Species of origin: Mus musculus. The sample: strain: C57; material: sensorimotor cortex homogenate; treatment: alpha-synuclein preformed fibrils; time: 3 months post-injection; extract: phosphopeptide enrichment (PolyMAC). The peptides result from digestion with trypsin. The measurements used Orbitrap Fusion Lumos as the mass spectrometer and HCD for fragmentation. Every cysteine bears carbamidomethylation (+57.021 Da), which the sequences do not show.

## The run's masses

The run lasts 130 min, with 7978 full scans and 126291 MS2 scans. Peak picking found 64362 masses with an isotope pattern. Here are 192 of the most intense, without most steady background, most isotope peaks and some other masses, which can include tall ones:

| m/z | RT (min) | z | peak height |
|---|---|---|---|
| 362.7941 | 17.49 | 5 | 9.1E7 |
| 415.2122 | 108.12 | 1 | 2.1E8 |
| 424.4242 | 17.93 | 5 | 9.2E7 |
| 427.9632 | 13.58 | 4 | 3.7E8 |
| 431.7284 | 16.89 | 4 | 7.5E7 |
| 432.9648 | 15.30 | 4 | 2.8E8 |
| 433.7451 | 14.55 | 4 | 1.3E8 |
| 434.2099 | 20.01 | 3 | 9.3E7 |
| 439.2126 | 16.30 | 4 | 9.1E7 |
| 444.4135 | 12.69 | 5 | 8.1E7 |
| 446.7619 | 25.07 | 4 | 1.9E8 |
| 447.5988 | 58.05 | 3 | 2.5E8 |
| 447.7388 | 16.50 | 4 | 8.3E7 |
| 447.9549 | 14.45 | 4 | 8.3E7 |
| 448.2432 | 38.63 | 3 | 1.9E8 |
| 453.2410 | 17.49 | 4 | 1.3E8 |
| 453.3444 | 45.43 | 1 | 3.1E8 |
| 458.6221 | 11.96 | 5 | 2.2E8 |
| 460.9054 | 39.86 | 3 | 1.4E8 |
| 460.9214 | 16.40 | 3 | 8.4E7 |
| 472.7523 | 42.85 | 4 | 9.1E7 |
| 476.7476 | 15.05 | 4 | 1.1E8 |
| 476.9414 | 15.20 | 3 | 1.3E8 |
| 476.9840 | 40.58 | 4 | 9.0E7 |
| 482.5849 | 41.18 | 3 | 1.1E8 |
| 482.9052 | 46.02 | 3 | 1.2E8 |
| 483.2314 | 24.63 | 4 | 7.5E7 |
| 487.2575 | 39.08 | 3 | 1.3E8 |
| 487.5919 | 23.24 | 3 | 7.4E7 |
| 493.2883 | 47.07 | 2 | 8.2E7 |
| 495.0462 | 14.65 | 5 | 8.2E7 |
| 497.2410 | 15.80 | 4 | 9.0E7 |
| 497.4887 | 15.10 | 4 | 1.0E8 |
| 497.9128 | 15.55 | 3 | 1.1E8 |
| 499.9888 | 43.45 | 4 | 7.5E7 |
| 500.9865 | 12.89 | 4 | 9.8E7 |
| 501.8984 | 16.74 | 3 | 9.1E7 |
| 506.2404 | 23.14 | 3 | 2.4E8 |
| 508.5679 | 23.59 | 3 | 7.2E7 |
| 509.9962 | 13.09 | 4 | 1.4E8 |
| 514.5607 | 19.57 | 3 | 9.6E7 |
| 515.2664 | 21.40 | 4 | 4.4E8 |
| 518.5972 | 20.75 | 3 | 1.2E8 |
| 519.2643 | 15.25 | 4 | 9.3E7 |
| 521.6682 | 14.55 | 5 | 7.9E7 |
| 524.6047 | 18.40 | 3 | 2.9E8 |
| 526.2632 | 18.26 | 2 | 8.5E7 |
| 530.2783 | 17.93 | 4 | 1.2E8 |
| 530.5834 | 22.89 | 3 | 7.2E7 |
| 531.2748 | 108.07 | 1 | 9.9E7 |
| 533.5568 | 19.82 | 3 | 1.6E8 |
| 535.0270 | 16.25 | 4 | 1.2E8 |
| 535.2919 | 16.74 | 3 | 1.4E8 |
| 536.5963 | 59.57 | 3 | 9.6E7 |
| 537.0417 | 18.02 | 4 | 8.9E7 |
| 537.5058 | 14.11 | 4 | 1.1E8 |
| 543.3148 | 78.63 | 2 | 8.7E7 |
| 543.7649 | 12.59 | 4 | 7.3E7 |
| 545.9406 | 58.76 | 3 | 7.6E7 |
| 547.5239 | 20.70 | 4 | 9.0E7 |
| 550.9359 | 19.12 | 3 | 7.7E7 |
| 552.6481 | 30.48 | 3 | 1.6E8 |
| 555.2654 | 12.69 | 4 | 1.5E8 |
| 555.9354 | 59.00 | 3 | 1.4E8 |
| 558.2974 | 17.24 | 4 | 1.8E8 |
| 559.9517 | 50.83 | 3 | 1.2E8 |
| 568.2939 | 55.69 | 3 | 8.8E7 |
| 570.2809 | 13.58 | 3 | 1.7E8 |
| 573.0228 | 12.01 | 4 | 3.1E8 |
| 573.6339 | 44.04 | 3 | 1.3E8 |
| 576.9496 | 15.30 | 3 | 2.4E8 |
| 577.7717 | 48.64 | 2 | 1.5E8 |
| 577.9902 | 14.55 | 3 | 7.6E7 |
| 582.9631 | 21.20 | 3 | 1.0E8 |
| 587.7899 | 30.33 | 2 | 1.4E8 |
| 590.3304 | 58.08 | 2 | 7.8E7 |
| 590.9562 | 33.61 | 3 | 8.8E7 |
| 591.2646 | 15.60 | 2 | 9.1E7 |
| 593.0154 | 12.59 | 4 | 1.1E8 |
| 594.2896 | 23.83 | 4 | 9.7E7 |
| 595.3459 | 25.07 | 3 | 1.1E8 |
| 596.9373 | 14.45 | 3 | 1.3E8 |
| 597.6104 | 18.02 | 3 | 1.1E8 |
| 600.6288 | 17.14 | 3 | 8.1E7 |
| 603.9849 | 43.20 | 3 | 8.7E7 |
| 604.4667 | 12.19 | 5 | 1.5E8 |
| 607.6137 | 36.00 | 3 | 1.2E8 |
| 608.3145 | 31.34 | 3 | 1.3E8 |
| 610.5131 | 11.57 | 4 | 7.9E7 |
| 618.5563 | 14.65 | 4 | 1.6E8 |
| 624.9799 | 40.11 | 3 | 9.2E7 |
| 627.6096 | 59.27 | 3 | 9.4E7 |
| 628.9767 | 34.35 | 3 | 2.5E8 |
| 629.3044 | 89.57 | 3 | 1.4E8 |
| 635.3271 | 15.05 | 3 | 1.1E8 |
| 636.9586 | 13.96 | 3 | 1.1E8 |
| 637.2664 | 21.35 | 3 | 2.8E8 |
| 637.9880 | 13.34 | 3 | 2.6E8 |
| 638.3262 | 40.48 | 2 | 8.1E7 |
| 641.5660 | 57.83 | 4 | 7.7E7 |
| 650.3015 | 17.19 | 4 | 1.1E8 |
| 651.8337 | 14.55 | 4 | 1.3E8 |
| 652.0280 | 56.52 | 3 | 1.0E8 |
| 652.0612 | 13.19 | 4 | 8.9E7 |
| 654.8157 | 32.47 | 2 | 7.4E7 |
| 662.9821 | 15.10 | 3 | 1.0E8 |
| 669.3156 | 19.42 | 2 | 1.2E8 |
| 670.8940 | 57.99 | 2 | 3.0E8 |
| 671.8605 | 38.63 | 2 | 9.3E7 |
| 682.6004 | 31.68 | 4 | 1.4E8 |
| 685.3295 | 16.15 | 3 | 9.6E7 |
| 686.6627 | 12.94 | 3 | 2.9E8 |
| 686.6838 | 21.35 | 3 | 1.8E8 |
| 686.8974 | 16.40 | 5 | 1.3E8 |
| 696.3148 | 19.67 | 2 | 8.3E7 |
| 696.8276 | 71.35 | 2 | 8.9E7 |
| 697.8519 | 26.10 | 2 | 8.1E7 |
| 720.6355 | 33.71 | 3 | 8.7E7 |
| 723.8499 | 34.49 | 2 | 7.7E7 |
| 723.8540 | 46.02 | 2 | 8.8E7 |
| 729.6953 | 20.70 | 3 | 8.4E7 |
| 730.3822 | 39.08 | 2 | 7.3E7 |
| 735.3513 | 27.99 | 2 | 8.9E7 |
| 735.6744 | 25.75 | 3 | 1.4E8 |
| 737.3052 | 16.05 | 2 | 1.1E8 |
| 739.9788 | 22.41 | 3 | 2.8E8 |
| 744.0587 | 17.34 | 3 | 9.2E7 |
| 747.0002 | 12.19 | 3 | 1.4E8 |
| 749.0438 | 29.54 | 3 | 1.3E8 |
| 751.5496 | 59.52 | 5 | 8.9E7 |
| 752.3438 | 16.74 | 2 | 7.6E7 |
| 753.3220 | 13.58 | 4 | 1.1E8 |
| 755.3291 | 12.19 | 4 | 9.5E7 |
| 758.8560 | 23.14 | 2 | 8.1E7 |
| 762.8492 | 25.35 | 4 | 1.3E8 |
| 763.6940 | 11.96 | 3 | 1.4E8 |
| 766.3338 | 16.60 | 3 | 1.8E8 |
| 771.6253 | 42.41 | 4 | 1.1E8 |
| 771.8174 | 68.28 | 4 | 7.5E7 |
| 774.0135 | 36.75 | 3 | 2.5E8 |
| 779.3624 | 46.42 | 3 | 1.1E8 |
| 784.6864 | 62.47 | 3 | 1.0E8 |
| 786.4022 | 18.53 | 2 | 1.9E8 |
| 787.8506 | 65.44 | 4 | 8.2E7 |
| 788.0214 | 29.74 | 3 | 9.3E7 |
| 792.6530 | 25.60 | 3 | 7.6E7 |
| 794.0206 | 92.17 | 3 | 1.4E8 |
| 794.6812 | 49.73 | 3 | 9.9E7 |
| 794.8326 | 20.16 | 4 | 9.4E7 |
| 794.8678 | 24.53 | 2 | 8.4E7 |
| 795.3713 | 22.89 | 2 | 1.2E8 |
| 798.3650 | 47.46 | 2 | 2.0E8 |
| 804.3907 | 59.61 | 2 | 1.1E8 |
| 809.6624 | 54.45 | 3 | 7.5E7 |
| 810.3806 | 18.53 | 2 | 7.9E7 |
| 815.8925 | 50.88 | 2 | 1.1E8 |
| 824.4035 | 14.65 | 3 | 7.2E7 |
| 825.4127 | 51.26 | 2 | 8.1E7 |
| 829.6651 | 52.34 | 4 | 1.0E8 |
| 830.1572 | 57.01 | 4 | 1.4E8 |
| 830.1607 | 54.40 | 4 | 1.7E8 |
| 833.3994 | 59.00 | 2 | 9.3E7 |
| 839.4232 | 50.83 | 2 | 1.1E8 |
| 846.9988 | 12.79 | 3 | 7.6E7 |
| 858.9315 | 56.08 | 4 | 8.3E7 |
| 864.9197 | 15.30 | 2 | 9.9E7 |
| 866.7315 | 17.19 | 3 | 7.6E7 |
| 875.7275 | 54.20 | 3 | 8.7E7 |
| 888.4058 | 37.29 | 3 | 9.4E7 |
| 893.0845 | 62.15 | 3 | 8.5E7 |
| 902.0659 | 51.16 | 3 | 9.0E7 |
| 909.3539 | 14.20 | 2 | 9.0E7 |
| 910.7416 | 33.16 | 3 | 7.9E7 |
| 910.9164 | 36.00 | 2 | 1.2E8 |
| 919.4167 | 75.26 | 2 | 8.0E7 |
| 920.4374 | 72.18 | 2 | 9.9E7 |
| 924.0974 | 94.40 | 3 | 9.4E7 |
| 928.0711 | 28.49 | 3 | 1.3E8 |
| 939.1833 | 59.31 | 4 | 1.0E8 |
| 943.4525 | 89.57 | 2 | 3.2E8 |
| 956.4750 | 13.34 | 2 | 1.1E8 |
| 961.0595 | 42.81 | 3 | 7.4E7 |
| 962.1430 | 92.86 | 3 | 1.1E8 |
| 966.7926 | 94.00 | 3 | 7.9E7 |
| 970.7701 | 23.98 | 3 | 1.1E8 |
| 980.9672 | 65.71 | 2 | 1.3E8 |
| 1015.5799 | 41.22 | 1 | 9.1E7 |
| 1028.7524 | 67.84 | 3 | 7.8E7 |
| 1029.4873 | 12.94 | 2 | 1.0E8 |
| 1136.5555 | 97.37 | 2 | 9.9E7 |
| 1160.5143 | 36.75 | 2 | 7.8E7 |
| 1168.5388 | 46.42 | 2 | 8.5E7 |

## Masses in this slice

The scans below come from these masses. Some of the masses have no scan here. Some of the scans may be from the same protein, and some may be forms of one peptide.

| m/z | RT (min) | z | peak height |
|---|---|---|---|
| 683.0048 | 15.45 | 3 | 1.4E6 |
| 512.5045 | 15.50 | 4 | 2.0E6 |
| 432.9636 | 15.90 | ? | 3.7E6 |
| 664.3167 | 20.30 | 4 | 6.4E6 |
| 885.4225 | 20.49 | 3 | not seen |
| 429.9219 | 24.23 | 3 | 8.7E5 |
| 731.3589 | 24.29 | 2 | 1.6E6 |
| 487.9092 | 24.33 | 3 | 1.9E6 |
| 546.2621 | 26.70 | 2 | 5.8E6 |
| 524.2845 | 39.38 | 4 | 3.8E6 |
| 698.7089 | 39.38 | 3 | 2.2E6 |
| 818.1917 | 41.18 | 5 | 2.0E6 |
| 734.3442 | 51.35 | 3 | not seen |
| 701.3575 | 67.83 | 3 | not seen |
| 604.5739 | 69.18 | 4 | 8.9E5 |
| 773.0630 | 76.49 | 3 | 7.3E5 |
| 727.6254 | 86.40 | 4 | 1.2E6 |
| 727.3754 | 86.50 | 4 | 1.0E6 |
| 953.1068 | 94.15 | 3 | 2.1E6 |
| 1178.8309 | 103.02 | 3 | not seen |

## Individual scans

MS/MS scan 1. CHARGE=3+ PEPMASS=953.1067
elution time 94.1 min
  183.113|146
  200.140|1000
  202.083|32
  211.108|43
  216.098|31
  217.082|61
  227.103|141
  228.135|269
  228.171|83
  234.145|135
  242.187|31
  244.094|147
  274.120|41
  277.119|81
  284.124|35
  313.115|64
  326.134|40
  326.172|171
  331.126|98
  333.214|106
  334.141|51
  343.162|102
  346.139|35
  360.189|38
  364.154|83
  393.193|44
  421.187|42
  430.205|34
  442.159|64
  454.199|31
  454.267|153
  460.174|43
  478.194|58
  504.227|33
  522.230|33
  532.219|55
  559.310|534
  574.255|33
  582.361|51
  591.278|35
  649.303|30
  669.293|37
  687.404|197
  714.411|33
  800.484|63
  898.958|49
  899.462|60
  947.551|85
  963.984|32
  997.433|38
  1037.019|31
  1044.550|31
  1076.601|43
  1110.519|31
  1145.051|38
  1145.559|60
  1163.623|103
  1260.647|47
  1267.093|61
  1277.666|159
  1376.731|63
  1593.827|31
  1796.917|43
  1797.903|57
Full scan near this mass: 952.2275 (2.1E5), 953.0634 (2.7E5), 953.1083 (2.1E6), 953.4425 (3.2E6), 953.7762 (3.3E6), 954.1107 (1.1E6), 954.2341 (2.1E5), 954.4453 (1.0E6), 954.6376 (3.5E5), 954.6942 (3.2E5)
Peaks accounted for:
a2	200.140
y5	559.310
b2	228.135
y6	687.404
internal-PEV	326.172
y11	1277.666
internal-KPEV	454.267
internal-DQ	244.094
internal-PE	227.103
y2	234.145
y3	333.214
y10	1163.623
b3	343.162
internal-DQS	331.126
y8	947.551
internal-VK	228.171
internal-SEF	364.154
internal-EF	277.119
internal-DQS-H2O	313.115
y12	1376.731
y7	800.484
internal-SE	217.082
y20-H3PO4 2+ isotope	1145.559
y16-H3PO4 2+ isotope	899.462
internal-NSEF	478.194
internal-FEG	334.141
y16-H3PO4 2+	898.958
y11-NH3	1260.647
y9	1076.601
b2-NH3	211.108
y16-H3PO4	1796.917
b3-NH3	326.134
y20-H3PO4 2+	1145.051
internal-SEF-H2O	346.139
internal-NS	202.083
b4-NH3	454.199
internal-LK	242.187
y18-H3PO4 2+	1037.019
internal-QS	216.098
Best match: NIDQSEFEGFS[+79.9663]FVNSEFLKPEVKS
Confidence in the match: 0.95

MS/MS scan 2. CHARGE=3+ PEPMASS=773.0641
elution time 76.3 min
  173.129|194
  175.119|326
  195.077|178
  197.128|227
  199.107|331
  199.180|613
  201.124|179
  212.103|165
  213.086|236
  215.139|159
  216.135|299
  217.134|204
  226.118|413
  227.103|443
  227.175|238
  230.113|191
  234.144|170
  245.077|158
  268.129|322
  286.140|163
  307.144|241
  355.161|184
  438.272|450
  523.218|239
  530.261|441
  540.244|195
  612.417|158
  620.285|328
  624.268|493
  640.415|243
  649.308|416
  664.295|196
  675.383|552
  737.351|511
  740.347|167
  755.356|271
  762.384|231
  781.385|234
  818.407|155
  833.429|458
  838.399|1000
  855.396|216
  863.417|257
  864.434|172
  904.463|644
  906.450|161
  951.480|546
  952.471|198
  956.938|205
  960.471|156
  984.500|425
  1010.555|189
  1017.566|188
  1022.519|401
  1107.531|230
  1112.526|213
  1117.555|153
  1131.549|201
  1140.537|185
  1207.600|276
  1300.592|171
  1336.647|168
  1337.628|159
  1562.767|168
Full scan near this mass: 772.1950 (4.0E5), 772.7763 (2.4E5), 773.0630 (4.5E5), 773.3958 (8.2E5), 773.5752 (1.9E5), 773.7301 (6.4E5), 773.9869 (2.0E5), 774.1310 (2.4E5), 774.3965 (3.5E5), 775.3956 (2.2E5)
Peaks accounted for:
y7	838.399
a2	199.180
y8	951.480
y6	737.351
y5	624.268
internal-PSTPF	530.261
y9	1022.519
internal-PST-H2O	268.129
y2-H2O	216.135
y11	1207.600
y4	523.218
b2	227.175
y14 2+	781.385
internal-PQEGQ	540.244
internal-PQE	355.161
y2	234.144
y12	1336.647
internal-PST	286.140
Best match: IIPSTPFPQEGQALTLTCESK
Confidence in the match: 0.99
Likely interfering peptide: DKAPGQLECETAIAALNSCLR, 3+, precursor 773.05. Ions: y1 175.119, y5 649.308, y7 833.429, y8 904.463, b12 1300.592

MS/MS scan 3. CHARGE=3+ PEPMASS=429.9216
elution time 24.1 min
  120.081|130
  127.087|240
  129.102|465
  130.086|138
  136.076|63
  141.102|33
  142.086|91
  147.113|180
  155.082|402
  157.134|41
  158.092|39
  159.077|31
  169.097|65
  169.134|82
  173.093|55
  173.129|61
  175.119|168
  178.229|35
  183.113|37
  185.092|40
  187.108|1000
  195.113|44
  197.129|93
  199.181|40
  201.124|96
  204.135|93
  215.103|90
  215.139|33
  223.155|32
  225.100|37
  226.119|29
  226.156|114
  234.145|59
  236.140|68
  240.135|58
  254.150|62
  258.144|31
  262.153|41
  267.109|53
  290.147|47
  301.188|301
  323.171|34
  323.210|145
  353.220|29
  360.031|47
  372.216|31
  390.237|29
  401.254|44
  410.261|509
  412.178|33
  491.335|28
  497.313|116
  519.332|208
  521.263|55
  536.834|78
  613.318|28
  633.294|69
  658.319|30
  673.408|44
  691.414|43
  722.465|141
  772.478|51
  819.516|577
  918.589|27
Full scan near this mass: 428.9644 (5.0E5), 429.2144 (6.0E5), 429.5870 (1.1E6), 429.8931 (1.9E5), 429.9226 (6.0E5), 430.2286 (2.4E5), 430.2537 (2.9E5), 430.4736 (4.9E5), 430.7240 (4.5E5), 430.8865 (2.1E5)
Peaks accounted for: -
Best match: not identified

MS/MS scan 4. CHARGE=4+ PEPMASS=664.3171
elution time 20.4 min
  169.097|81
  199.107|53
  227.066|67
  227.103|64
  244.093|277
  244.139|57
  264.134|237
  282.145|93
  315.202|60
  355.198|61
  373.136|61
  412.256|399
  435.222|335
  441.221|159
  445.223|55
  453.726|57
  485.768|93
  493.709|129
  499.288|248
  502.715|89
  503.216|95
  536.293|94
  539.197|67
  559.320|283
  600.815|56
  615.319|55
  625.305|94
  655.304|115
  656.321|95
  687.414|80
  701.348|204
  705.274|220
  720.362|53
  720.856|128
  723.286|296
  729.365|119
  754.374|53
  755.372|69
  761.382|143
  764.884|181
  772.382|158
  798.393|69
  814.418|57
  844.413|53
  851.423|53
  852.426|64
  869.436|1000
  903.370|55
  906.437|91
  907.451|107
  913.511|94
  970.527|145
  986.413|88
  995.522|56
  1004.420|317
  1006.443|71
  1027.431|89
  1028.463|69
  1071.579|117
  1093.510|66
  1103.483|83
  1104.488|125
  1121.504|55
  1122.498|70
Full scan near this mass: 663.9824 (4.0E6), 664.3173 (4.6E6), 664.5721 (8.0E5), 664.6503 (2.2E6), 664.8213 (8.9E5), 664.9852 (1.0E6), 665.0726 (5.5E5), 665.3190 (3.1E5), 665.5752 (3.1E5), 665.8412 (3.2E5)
Peaks accounted for:
y16-H2O 2+	869.436
internal-KPSV	412.256
y5	559.320
b2	244.093
y14 2+	764.884
y9	970.527
y21 3+	761.382
y13-NH3 2+	720.856
y13 2+	729.365
y10	1071.579
internal-PEKDGQ	655.304
y10 2+	536.293
y8	913.511
y9 2+	485.768
b9	1027.431
y6	687.414
b2-NH3	227.066
b3	373.136
internal-PEK	355.198
y15 2+	814.418
y11 2+	600.815
y13-H2O 2+	720.362
Best match: DQEPEKDGQVAQEETGPEKPSVTR
Confidence in the match: 0.90

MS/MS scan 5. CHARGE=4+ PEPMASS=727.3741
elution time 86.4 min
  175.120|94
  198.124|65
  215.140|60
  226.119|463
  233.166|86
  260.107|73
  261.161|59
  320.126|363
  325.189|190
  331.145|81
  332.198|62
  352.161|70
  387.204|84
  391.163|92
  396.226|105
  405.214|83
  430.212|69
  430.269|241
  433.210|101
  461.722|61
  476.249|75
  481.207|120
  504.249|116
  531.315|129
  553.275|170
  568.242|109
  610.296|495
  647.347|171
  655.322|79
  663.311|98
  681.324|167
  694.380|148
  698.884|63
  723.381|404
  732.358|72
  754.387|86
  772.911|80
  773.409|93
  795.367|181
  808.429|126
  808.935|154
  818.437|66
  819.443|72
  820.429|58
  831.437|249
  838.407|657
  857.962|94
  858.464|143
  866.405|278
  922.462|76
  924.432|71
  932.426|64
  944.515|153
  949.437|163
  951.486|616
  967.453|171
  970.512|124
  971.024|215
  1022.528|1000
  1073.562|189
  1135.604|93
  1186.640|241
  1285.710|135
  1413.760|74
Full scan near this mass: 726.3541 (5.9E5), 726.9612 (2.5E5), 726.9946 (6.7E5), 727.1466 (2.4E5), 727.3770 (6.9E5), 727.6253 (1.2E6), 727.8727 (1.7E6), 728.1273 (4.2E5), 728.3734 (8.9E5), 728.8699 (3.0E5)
Peaks accounted for:
a8	838.407
b8	866.405
y7	831.437
y10	1186.640
y4	430.269
internal-PQV	325.189
y9	1073.562
b7	795.367
y17 3+	647.347
b9	967.453
b6	681.324
b9-H2O	949.437
y14 2+ isotope	808.935
y8	944.515
y6	694.380
y15 2+ isotope	858.464
y11	1285.710
y5	531.315
y14 2+	808.429
y17 2+	970.512
b4	481.207
b5	568.242
y10 3+	396.226
b6-H2O	663.311
y15 2+	857.962
y13 2+ isotope	773.409
internal-AMQ	331.145
y13 2+	772.911
internal-PQVAMQ	655.322
y12	1413.760
b3	352.161
internal-QVAM	430.212
y12-NH3 2+	698.884
Best match: VDHESLNATPQVAMQVLEIHYTPSVK
Confidence in the match: 0.99

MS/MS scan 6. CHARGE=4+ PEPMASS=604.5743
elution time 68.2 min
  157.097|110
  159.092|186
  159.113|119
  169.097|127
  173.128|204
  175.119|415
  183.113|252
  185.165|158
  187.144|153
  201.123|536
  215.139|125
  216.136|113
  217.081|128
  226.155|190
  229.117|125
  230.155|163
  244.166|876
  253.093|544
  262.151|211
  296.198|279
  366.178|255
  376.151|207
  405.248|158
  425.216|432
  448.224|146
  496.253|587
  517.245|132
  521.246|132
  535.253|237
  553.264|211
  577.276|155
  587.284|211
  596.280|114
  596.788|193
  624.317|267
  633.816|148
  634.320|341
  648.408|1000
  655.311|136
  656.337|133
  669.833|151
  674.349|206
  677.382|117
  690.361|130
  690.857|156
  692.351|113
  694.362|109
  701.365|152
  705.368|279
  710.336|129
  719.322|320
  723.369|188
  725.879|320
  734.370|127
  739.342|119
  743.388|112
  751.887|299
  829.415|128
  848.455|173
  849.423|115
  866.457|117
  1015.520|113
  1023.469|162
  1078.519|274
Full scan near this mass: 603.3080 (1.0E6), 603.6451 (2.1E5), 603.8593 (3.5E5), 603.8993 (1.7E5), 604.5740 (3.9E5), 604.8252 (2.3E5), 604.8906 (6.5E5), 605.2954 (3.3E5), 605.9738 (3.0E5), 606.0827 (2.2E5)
Peaks accounted for:
y6	648.408
y2	244.166
b2	201.123
y13 2+	725.879
b3-H2O	296.198
b2-H2O	183.113
internal-PPPSSS	553.264
a2	173.128
y2-H2O	226.155
b9-H2O	848.455
internal-IPPP	405.248
y12 2+ isotope	690.857
y20 3+	701.365
y11 2+	633.816
y12 2+	690.361
y7	829.415
b9	866.457
Best match: VTIPPPSSSVAISNHVT[+79.9663]PPPIPK
Confidence in the match: 0.85
Could also be: VTIPPPSSSVAIS[+79.9663]NHVTPPPIPK (0.05)

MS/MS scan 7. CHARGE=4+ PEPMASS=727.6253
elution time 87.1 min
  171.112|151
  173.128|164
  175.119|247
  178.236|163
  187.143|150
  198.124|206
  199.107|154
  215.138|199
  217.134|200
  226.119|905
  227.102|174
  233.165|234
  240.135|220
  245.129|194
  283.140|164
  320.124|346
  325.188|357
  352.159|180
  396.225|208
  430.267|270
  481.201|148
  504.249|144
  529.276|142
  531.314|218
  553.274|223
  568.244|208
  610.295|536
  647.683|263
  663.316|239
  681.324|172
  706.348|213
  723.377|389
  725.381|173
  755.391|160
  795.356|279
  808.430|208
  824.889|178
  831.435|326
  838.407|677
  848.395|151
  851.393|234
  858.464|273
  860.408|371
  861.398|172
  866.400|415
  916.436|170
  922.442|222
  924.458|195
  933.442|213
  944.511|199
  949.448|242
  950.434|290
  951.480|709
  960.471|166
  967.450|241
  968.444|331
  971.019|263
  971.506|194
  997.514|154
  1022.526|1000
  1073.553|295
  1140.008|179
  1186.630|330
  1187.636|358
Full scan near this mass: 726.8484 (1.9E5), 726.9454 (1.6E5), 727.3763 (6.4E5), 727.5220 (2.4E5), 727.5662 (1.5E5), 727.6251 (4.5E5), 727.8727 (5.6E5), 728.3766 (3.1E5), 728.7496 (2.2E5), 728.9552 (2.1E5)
Peaks accounted for:
a8	838.407
b8	866.400
y10 isotope	1187.636
internal-PQV	325.188
y10	1186.630
y7	831.435
y9	1073.553
b9-NH3	950.434
b7	795.356
y4	430.267
b9-H2O	949.448
b9	967.450
b6-H2O	663.316
y5	531.314
b5	568.244
y14 2+	808.430
y10 3+	396.225
y8	944.511
b3	352.159
b6	681.324
b8-H2O	848.395
b4	481.201
Best match: VDHESLNATPQVAMQVLEIHYTPSVK isolated at M+1
Confidence in the match: 0.85
Could also be: something unlisted (0.15)

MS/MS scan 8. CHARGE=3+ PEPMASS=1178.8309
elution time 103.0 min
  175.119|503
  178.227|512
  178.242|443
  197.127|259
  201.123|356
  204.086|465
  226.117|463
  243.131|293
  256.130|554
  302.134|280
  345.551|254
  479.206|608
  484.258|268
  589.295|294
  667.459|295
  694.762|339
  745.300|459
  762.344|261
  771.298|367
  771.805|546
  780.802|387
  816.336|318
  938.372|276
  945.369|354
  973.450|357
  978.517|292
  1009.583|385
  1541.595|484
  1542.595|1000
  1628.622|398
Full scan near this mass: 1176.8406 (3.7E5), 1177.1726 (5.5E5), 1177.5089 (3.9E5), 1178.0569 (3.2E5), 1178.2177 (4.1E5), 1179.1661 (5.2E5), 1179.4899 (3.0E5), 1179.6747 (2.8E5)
Peaks accounted for:
y14-H3PO4 isotope	1542.595
y4	479.206
b3-H2O	256.130
y14-H3PO4 2+ isotope	771.805
y1	175.119
y14-H3PO4	1541.595
y6	745.300
y15-H3PO4	1628.622
y14-H3PO4 2+	771.298
y8	945.369
y7	816.336
internal-VSD	302.134
Best match: SSVSDLVNSLTSEMLMLSPGS[+79.9663]EEDEAHEGCSR isolated at M+1
Confidence in the match: 0.60
Could also be: something unlisted (0.40)

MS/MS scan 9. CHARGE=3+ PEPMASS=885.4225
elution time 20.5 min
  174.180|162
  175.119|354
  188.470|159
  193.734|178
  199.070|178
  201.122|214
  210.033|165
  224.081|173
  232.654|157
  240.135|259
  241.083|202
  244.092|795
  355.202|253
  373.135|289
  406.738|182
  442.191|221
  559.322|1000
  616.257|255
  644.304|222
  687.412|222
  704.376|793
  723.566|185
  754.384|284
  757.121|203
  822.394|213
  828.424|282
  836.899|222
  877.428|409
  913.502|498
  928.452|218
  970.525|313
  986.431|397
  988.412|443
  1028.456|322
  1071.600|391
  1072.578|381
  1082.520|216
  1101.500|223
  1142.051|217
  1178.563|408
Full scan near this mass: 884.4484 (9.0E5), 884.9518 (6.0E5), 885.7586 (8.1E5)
Same neutral mass as scan 4, in a different charge state and at about the same time. Shared peaks include scan 4's b2, b3, y5, y6, y8, y9 and y10.
Peaks accounted for:
y5	559.322
b2	244.092
y8	913.502
y10	1071.600
y1	175.119
y9	970.525
b3	373.135
y6	687.412
Best match: DQEPEKDGQVAQEETGPEKPSVTR
Confidence in the match: 0.90

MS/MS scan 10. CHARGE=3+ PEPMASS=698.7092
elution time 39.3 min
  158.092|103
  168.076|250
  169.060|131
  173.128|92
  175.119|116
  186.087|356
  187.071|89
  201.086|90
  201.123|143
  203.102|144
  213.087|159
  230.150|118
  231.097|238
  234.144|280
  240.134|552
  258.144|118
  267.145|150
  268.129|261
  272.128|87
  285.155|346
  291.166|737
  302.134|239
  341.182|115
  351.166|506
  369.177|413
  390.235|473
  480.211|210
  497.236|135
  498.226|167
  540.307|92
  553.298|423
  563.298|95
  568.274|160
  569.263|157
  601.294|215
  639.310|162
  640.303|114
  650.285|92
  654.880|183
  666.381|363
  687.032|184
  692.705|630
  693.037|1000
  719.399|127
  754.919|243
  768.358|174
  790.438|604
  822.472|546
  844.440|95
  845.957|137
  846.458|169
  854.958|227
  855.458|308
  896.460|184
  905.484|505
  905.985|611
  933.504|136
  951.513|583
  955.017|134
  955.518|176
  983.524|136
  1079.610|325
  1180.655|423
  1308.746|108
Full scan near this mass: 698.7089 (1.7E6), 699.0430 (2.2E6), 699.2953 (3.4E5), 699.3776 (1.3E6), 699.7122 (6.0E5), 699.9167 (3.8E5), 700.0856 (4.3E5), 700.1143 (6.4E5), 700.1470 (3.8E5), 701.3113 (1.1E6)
Peaks accounted for:
precursor-NH3 3+	693.037
y3	291.166
precursor-H2O 3+	692.705
y17 2+ isotope	905.985
y15 2+	790.438
y9	951.513
internal-EK-H2O	240.134
y8	822.472
y17 2+	905.484
y4	390.235
y5	553.298
y11	1180.655
b4-NH3	369.177
y6	666.381
b2	186.087
b3	285.155
y10	1079.610
y16 2+ isotope	855.458
y2	234.144
b3-NH3	268.129
b2-H2O	168.076
y14 2+	754.919
internal-TEA	302.134
internal-TE	231.097
y16 2+	854.958
y12 2+	654.880
y18 2+ isotope	955.518
b8-H2O	768.358
y16-H2O 2+ isotope	846.458
b7-H2O	639.310
b6-H2O	568.274
internal-TE-H2O	213.087
b3-H2O	267.145
internal-TE-CO	203.102
internal-VT	201.123
y16-H2O 2+	845.957
y9-H2O	933.504
y19 2+	983.524
b5-H2O	497.236
y18 2+	955.017
b2-NH3	169.060
y13 2+	719.399
internal-KT	230.150
internal-EK	258.144
y12	1308.746
a2	158.092
b11-H2O 2+	563.298
internal-VT-CO	173.128
y10 2+	540.307
internal-EA	201.086
internal-EG	187.071
Best match: QGVTEAAEKTKEGVLYVGSK
Confidence in the match: 0.99

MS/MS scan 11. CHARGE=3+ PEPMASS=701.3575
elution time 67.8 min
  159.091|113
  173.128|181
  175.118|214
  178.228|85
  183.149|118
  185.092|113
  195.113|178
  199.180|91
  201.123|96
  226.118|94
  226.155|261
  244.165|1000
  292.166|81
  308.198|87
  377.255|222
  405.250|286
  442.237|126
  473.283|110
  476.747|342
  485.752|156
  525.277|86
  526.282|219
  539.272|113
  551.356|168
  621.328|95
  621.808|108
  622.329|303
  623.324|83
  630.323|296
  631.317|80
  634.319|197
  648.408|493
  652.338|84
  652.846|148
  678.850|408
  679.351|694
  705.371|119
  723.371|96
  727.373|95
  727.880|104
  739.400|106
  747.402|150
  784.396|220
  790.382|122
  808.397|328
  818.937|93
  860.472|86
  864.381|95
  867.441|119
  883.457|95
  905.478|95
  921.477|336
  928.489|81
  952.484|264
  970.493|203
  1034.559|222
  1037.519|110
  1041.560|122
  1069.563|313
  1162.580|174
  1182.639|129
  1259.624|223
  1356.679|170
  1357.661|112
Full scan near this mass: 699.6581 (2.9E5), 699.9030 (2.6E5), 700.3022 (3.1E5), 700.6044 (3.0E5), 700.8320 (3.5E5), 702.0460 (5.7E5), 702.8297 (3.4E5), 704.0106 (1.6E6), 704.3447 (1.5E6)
Peaks accounted for:
y2	244.165
y6	648.408
b14-H3PO4 2+	678.850
internal-PPPI	405.250
y2-H2O	226.155
b7-H2O	634.319
b2	195.113
y10-NH3	1162.580
b14-H3PO4	1356.679
y5	551.356
b11	1037.519
b15-H3PO4 2+ isotope	727.880
b8	723.371
b15-H3PO4 2+	727.373
b10-H2O	905.478
y15 2+	818.937
internal-PPI	308.198
b7	652.338
y8	928.489
b3	292.166
Best match: PPPSSSVAISNHVT[+79.9663]PPPIPK
Confidence in the match: 0.98

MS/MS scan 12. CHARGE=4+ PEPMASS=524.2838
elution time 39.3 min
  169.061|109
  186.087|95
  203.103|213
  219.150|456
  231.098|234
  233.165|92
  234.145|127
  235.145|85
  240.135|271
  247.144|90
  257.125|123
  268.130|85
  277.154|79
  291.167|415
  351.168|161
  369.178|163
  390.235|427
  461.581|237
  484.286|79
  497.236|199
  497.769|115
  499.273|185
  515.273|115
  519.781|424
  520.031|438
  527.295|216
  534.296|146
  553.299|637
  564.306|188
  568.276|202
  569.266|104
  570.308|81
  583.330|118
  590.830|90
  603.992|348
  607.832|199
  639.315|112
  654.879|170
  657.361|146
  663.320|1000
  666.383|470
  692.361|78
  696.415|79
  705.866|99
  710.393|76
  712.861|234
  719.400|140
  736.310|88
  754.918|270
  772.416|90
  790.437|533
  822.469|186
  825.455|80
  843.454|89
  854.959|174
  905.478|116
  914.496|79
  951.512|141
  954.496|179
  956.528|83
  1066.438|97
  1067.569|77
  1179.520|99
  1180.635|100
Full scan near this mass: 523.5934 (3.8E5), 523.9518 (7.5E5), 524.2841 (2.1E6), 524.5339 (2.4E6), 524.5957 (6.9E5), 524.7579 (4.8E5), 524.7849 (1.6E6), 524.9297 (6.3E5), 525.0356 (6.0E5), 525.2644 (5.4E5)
Same neutral mass as scan 10, at another charge and at about the same time. Shared peaks include that scan's y8, y9, y12 2+, y13 2+, y14 2+, y15 2+, y16 2+ and y17 2+.
Peaks accounted for:
y5	553.299
y15 2+	790.437
y6	666.383
precursor-NH3 4+	520.031
y4	390.235
precursor-H2O 4+	519.781
y3	291.167
y17 3+	603.992
y14 2+	754.918
internal-TE	231.098
y15 3+	527.295
internal-TE-CO	203.103
b6-H2O	568.276
b5-H2O	497.236
y8	822.469
y16 2+	854.959
y12 2+	654.879
b4-NH3	369.178
y9	951.512
y13 2+	719.400
y2	234.145
y17 2+	905.478
b7-H2O	639.315
b2-NH3	169.061
b14-H2O 2+	705.866
b2	186.087
y11 2+	590.830
b3-NH3	268.130
y16 3+	570.308
y5 2+	277.154
y13-H2O 2+	710.393
Best match: QGVTEAAEKTKEGVLYVGSK
Confidence in the match: 0.99

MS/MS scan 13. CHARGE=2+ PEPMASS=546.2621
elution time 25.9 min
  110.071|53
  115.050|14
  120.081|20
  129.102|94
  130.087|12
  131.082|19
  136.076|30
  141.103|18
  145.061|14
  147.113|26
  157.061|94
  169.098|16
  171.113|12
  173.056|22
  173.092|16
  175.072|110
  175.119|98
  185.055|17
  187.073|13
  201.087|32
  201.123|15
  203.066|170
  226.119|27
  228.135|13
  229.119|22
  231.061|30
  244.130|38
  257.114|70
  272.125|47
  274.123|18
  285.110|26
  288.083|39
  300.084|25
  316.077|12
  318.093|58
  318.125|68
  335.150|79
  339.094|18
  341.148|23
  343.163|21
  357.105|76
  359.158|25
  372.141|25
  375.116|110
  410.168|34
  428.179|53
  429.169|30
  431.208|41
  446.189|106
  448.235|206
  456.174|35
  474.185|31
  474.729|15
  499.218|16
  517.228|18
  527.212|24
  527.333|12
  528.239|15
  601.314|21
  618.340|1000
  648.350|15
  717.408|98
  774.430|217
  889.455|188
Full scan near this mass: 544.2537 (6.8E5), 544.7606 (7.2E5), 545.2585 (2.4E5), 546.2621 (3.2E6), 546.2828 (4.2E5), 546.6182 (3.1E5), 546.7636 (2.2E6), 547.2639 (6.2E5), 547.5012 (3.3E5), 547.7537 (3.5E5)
Peaks accounted for:
y5	618.340
y7	774.430
y3	448.235
y8	889.455
b2	203.066
b4	375.116
a2	175.072
a5	446.189
y1	175.119
y6	717.408
y2	335.150
b4-H2O	357.105
y2-NH3	318.125
b3	318.093
internal-DGV	272.125
y3-NH3	431.208
internal-DDG	288.083
b5-H2O	456.174
b5	474.185
internal-DD	231.061
b3-H2O	300.084
b6-H2O	527.212
internal-DG	173.056
y5-NH3	601.314
internal-DGVA	343.163
internal-IC	274.123
b2-H2O	185.055
internal-DG-CO	145.061
internal-GVA	228.135
internal-VA	171.113
Best match: SDDGVAVICR
Confidence in the match: 0.99

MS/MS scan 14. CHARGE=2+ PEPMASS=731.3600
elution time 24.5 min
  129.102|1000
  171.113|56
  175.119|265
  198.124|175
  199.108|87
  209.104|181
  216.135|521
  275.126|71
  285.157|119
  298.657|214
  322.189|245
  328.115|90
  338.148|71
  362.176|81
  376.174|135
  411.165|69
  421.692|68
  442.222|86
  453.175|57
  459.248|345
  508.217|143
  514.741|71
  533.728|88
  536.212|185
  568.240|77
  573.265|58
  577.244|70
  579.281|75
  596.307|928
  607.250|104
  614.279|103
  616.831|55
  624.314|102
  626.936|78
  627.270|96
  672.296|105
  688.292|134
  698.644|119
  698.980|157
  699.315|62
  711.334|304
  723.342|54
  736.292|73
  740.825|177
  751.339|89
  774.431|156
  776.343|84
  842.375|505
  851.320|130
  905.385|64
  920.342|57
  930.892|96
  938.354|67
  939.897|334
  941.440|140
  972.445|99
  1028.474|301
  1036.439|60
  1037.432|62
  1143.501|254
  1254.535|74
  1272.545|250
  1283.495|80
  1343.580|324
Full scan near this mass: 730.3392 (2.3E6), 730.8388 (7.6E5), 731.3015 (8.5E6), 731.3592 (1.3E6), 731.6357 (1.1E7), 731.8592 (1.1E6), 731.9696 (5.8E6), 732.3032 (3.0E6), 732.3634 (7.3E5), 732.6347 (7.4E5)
Against scan 13, the neutral mass is about 370.20 Da heavier. Shared peaks include scan 13's y1 and y7. Moved by the same mass: scan 13's b2 to 573.265 (b5 here), b3 to 688.292 (b6 here).
Peaks accounted for:
y1	175.119
y7	774.431
b6	688.292
y11 2+	624.314
b5	573.265
Best match: VDRSDDGVAVICR
Confidence in the match: 0.90

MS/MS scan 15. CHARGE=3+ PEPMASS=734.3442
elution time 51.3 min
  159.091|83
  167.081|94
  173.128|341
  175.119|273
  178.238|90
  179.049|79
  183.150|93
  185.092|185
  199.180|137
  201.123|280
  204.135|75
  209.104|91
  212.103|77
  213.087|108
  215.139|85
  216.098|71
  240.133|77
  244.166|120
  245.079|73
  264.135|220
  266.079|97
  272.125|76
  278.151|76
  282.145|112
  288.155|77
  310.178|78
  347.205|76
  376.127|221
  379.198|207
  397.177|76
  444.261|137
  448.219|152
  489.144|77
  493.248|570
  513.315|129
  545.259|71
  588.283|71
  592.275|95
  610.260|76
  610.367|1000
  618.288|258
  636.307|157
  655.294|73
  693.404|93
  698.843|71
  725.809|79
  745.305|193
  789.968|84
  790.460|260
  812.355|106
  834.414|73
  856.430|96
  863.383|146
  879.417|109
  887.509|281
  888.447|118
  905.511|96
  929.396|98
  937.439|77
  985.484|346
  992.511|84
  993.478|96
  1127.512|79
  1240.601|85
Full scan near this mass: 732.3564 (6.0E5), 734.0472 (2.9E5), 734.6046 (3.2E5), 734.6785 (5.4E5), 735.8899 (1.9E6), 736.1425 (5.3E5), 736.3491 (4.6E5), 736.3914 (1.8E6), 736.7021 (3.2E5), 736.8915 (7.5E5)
Peaks accounted for:
y5	610.367
y8 2+	493.248
y8	985.484
a2	173.128
y8-H3PO4	887.509
b2	201.123
y1	175.119
y7-H3PO4	790.460
internal-PPT[+79.9663]	376.127
internal-PSP-H2O	264.135
internal-SP	185.092
y8-H3PO4 2+	444.261
y4	513.315
internal-PSP	282.145
internal-PD	213.087
internal-SP-H2O	167.081
y6-H3PO4	693.404
b3	288.155
y6-H3PO4 2+	347.205
internal-SPS	272.125
Best match: SLSPSPDSSTAADPPT[+79.9663]PPQLR
Confidence in the match: 0.90

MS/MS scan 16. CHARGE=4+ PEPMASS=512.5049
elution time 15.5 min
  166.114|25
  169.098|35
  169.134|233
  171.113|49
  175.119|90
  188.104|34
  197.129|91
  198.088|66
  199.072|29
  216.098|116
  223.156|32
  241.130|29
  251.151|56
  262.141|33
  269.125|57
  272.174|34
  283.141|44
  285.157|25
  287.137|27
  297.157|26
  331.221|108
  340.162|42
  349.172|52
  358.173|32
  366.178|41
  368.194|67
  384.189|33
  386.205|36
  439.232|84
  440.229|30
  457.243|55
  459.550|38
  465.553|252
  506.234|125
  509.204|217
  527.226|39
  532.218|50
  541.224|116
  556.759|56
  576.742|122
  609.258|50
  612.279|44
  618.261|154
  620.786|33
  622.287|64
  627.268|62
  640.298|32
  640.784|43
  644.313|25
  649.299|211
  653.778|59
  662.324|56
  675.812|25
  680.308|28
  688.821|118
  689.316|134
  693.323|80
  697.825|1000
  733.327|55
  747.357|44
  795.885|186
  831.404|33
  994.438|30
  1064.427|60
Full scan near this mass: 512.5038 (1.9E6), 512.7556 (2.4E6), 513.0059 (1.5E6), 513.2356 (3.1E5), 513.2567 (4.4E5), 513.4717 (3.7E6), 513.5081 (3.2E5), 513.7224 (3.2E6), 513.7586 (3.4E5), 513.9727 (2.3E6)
Peaks accounted for:
y12 2+	697.825
y12 3+	465.553
internal-PV-CO	169.134
y11 2+	649.299
y14 2+	795.885
y12-NH3 2+	689.316
y8 2+	506.234
y12-H2O 2+	688.821
internal-NT	216.098
y2	331.221
internal-PV	197.129
y1	175.119
b5-H2O	439.232
b4-H2O	368.194
internal-NT-H2O	198.088
internal-NTA-H2O	269.125
y9 2+	556.759
y5	662.324
b5	457.243
b2	171.113
y10-NH3 2+	612.279
internal-PGQ	283.141
y13 2+	747.357
y11-NH3 2+	640.784
b4	386.205
internal-AP	169.098
internal-NT-CO	188.104
y10 2+	620.786
internal-NTAP	384.189
y15 2+	831.404
y11-H2O 2+	640.298
y8-NH3	994.438
internal-NTA	287.137
b3	285.157
y2 2+	166.114
y5-H2O	644.313
Best match: AVNTAPVPGQTPHDESDRR
Confidence in the match: 0.99

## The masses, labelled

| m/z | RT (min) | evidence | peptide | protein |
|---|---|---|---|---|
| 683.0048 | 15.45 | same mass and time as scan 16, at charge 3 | AVNTAPVPGQTPHDESDRR | Syt7 |
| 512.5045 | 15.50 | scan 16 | AVNTAPVPGQTPHDESDRR | Syt7 |
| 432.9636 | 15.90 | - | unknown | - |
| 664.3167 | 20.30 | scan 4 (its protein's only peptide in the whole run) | DQEPEKDGQVAQEETGPEKPSVTR | Aven (rests on one peptide) |
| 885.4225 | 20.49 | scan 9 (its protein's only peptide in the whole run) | DQEPEKDGQVAQEETGPEKPSVTR | Aven (rests on one peptide) |
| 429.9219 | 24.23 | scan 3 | unknown | - |
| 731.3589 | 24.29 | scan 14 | VDRSDDGVAVICR | Cadm2 |
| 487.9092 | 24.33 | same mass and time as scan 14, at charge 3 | VDRSDDGVAVICR | Cadm2 |
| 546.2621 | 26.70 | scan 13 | SDDGVAVICR | Cadm2 |
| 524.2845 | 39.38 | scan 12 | QGVTEAAEKTKEGVLYVGSK | Sncb |
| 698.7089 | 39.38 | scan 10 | QGVTEAAEKTKEGVLYVGSK | Sncb |
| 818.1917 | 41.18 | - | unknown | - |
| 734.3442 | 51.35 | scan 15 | SLSPSPDSSTAADPPT[+79.9663]PPQLR | Plekha5 |
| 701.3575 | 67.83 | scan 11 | PPPSSSVAISNHVT[+79.9663]PPPIPK | Necap1 |
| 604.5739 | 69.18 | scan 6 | VTIPPPSSSVAISNHVT[+79.9663]PPPIPK (site uncertain) | Necap1 |
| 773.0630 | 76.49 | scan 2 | IIPSTPFPQEGQALTLTCESK | Cadm2 |
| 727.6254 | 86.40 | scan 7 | VDHESLNATPQVAMQVLEIHYTPSVK isolated at M+1 | Cadm2 |
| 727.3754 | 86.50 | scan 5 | VDHESLNATPQVAMQVLEIHYTPSVK | Cadm2 |
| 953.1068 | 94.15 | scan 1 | NIDQSEFEGFS[+79.9663]FVNSEFLKPEVKS | Prkcb |
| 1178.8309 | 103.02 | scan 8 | SSVSDLVNSLTSEMLMLSPGS[+79.9663]EEDEAHEGCSR isolated at M+1 (uncertain) | Syt7, if the peptide is right |

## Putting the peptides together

- Scans 2, 5, 7, 13 and 14: 4 peptides of Cell adhesion molecule 2 (Cadm2, Q8BLQ9). These scans cover residues 192-251 of its 435 residues.
- Scans 6 and 11: 2 peptides of Adaptin ear-binding coat-associated protein 1 (Necap1, Q9CR95). These scans cover residues 195-217 of its 275 residues.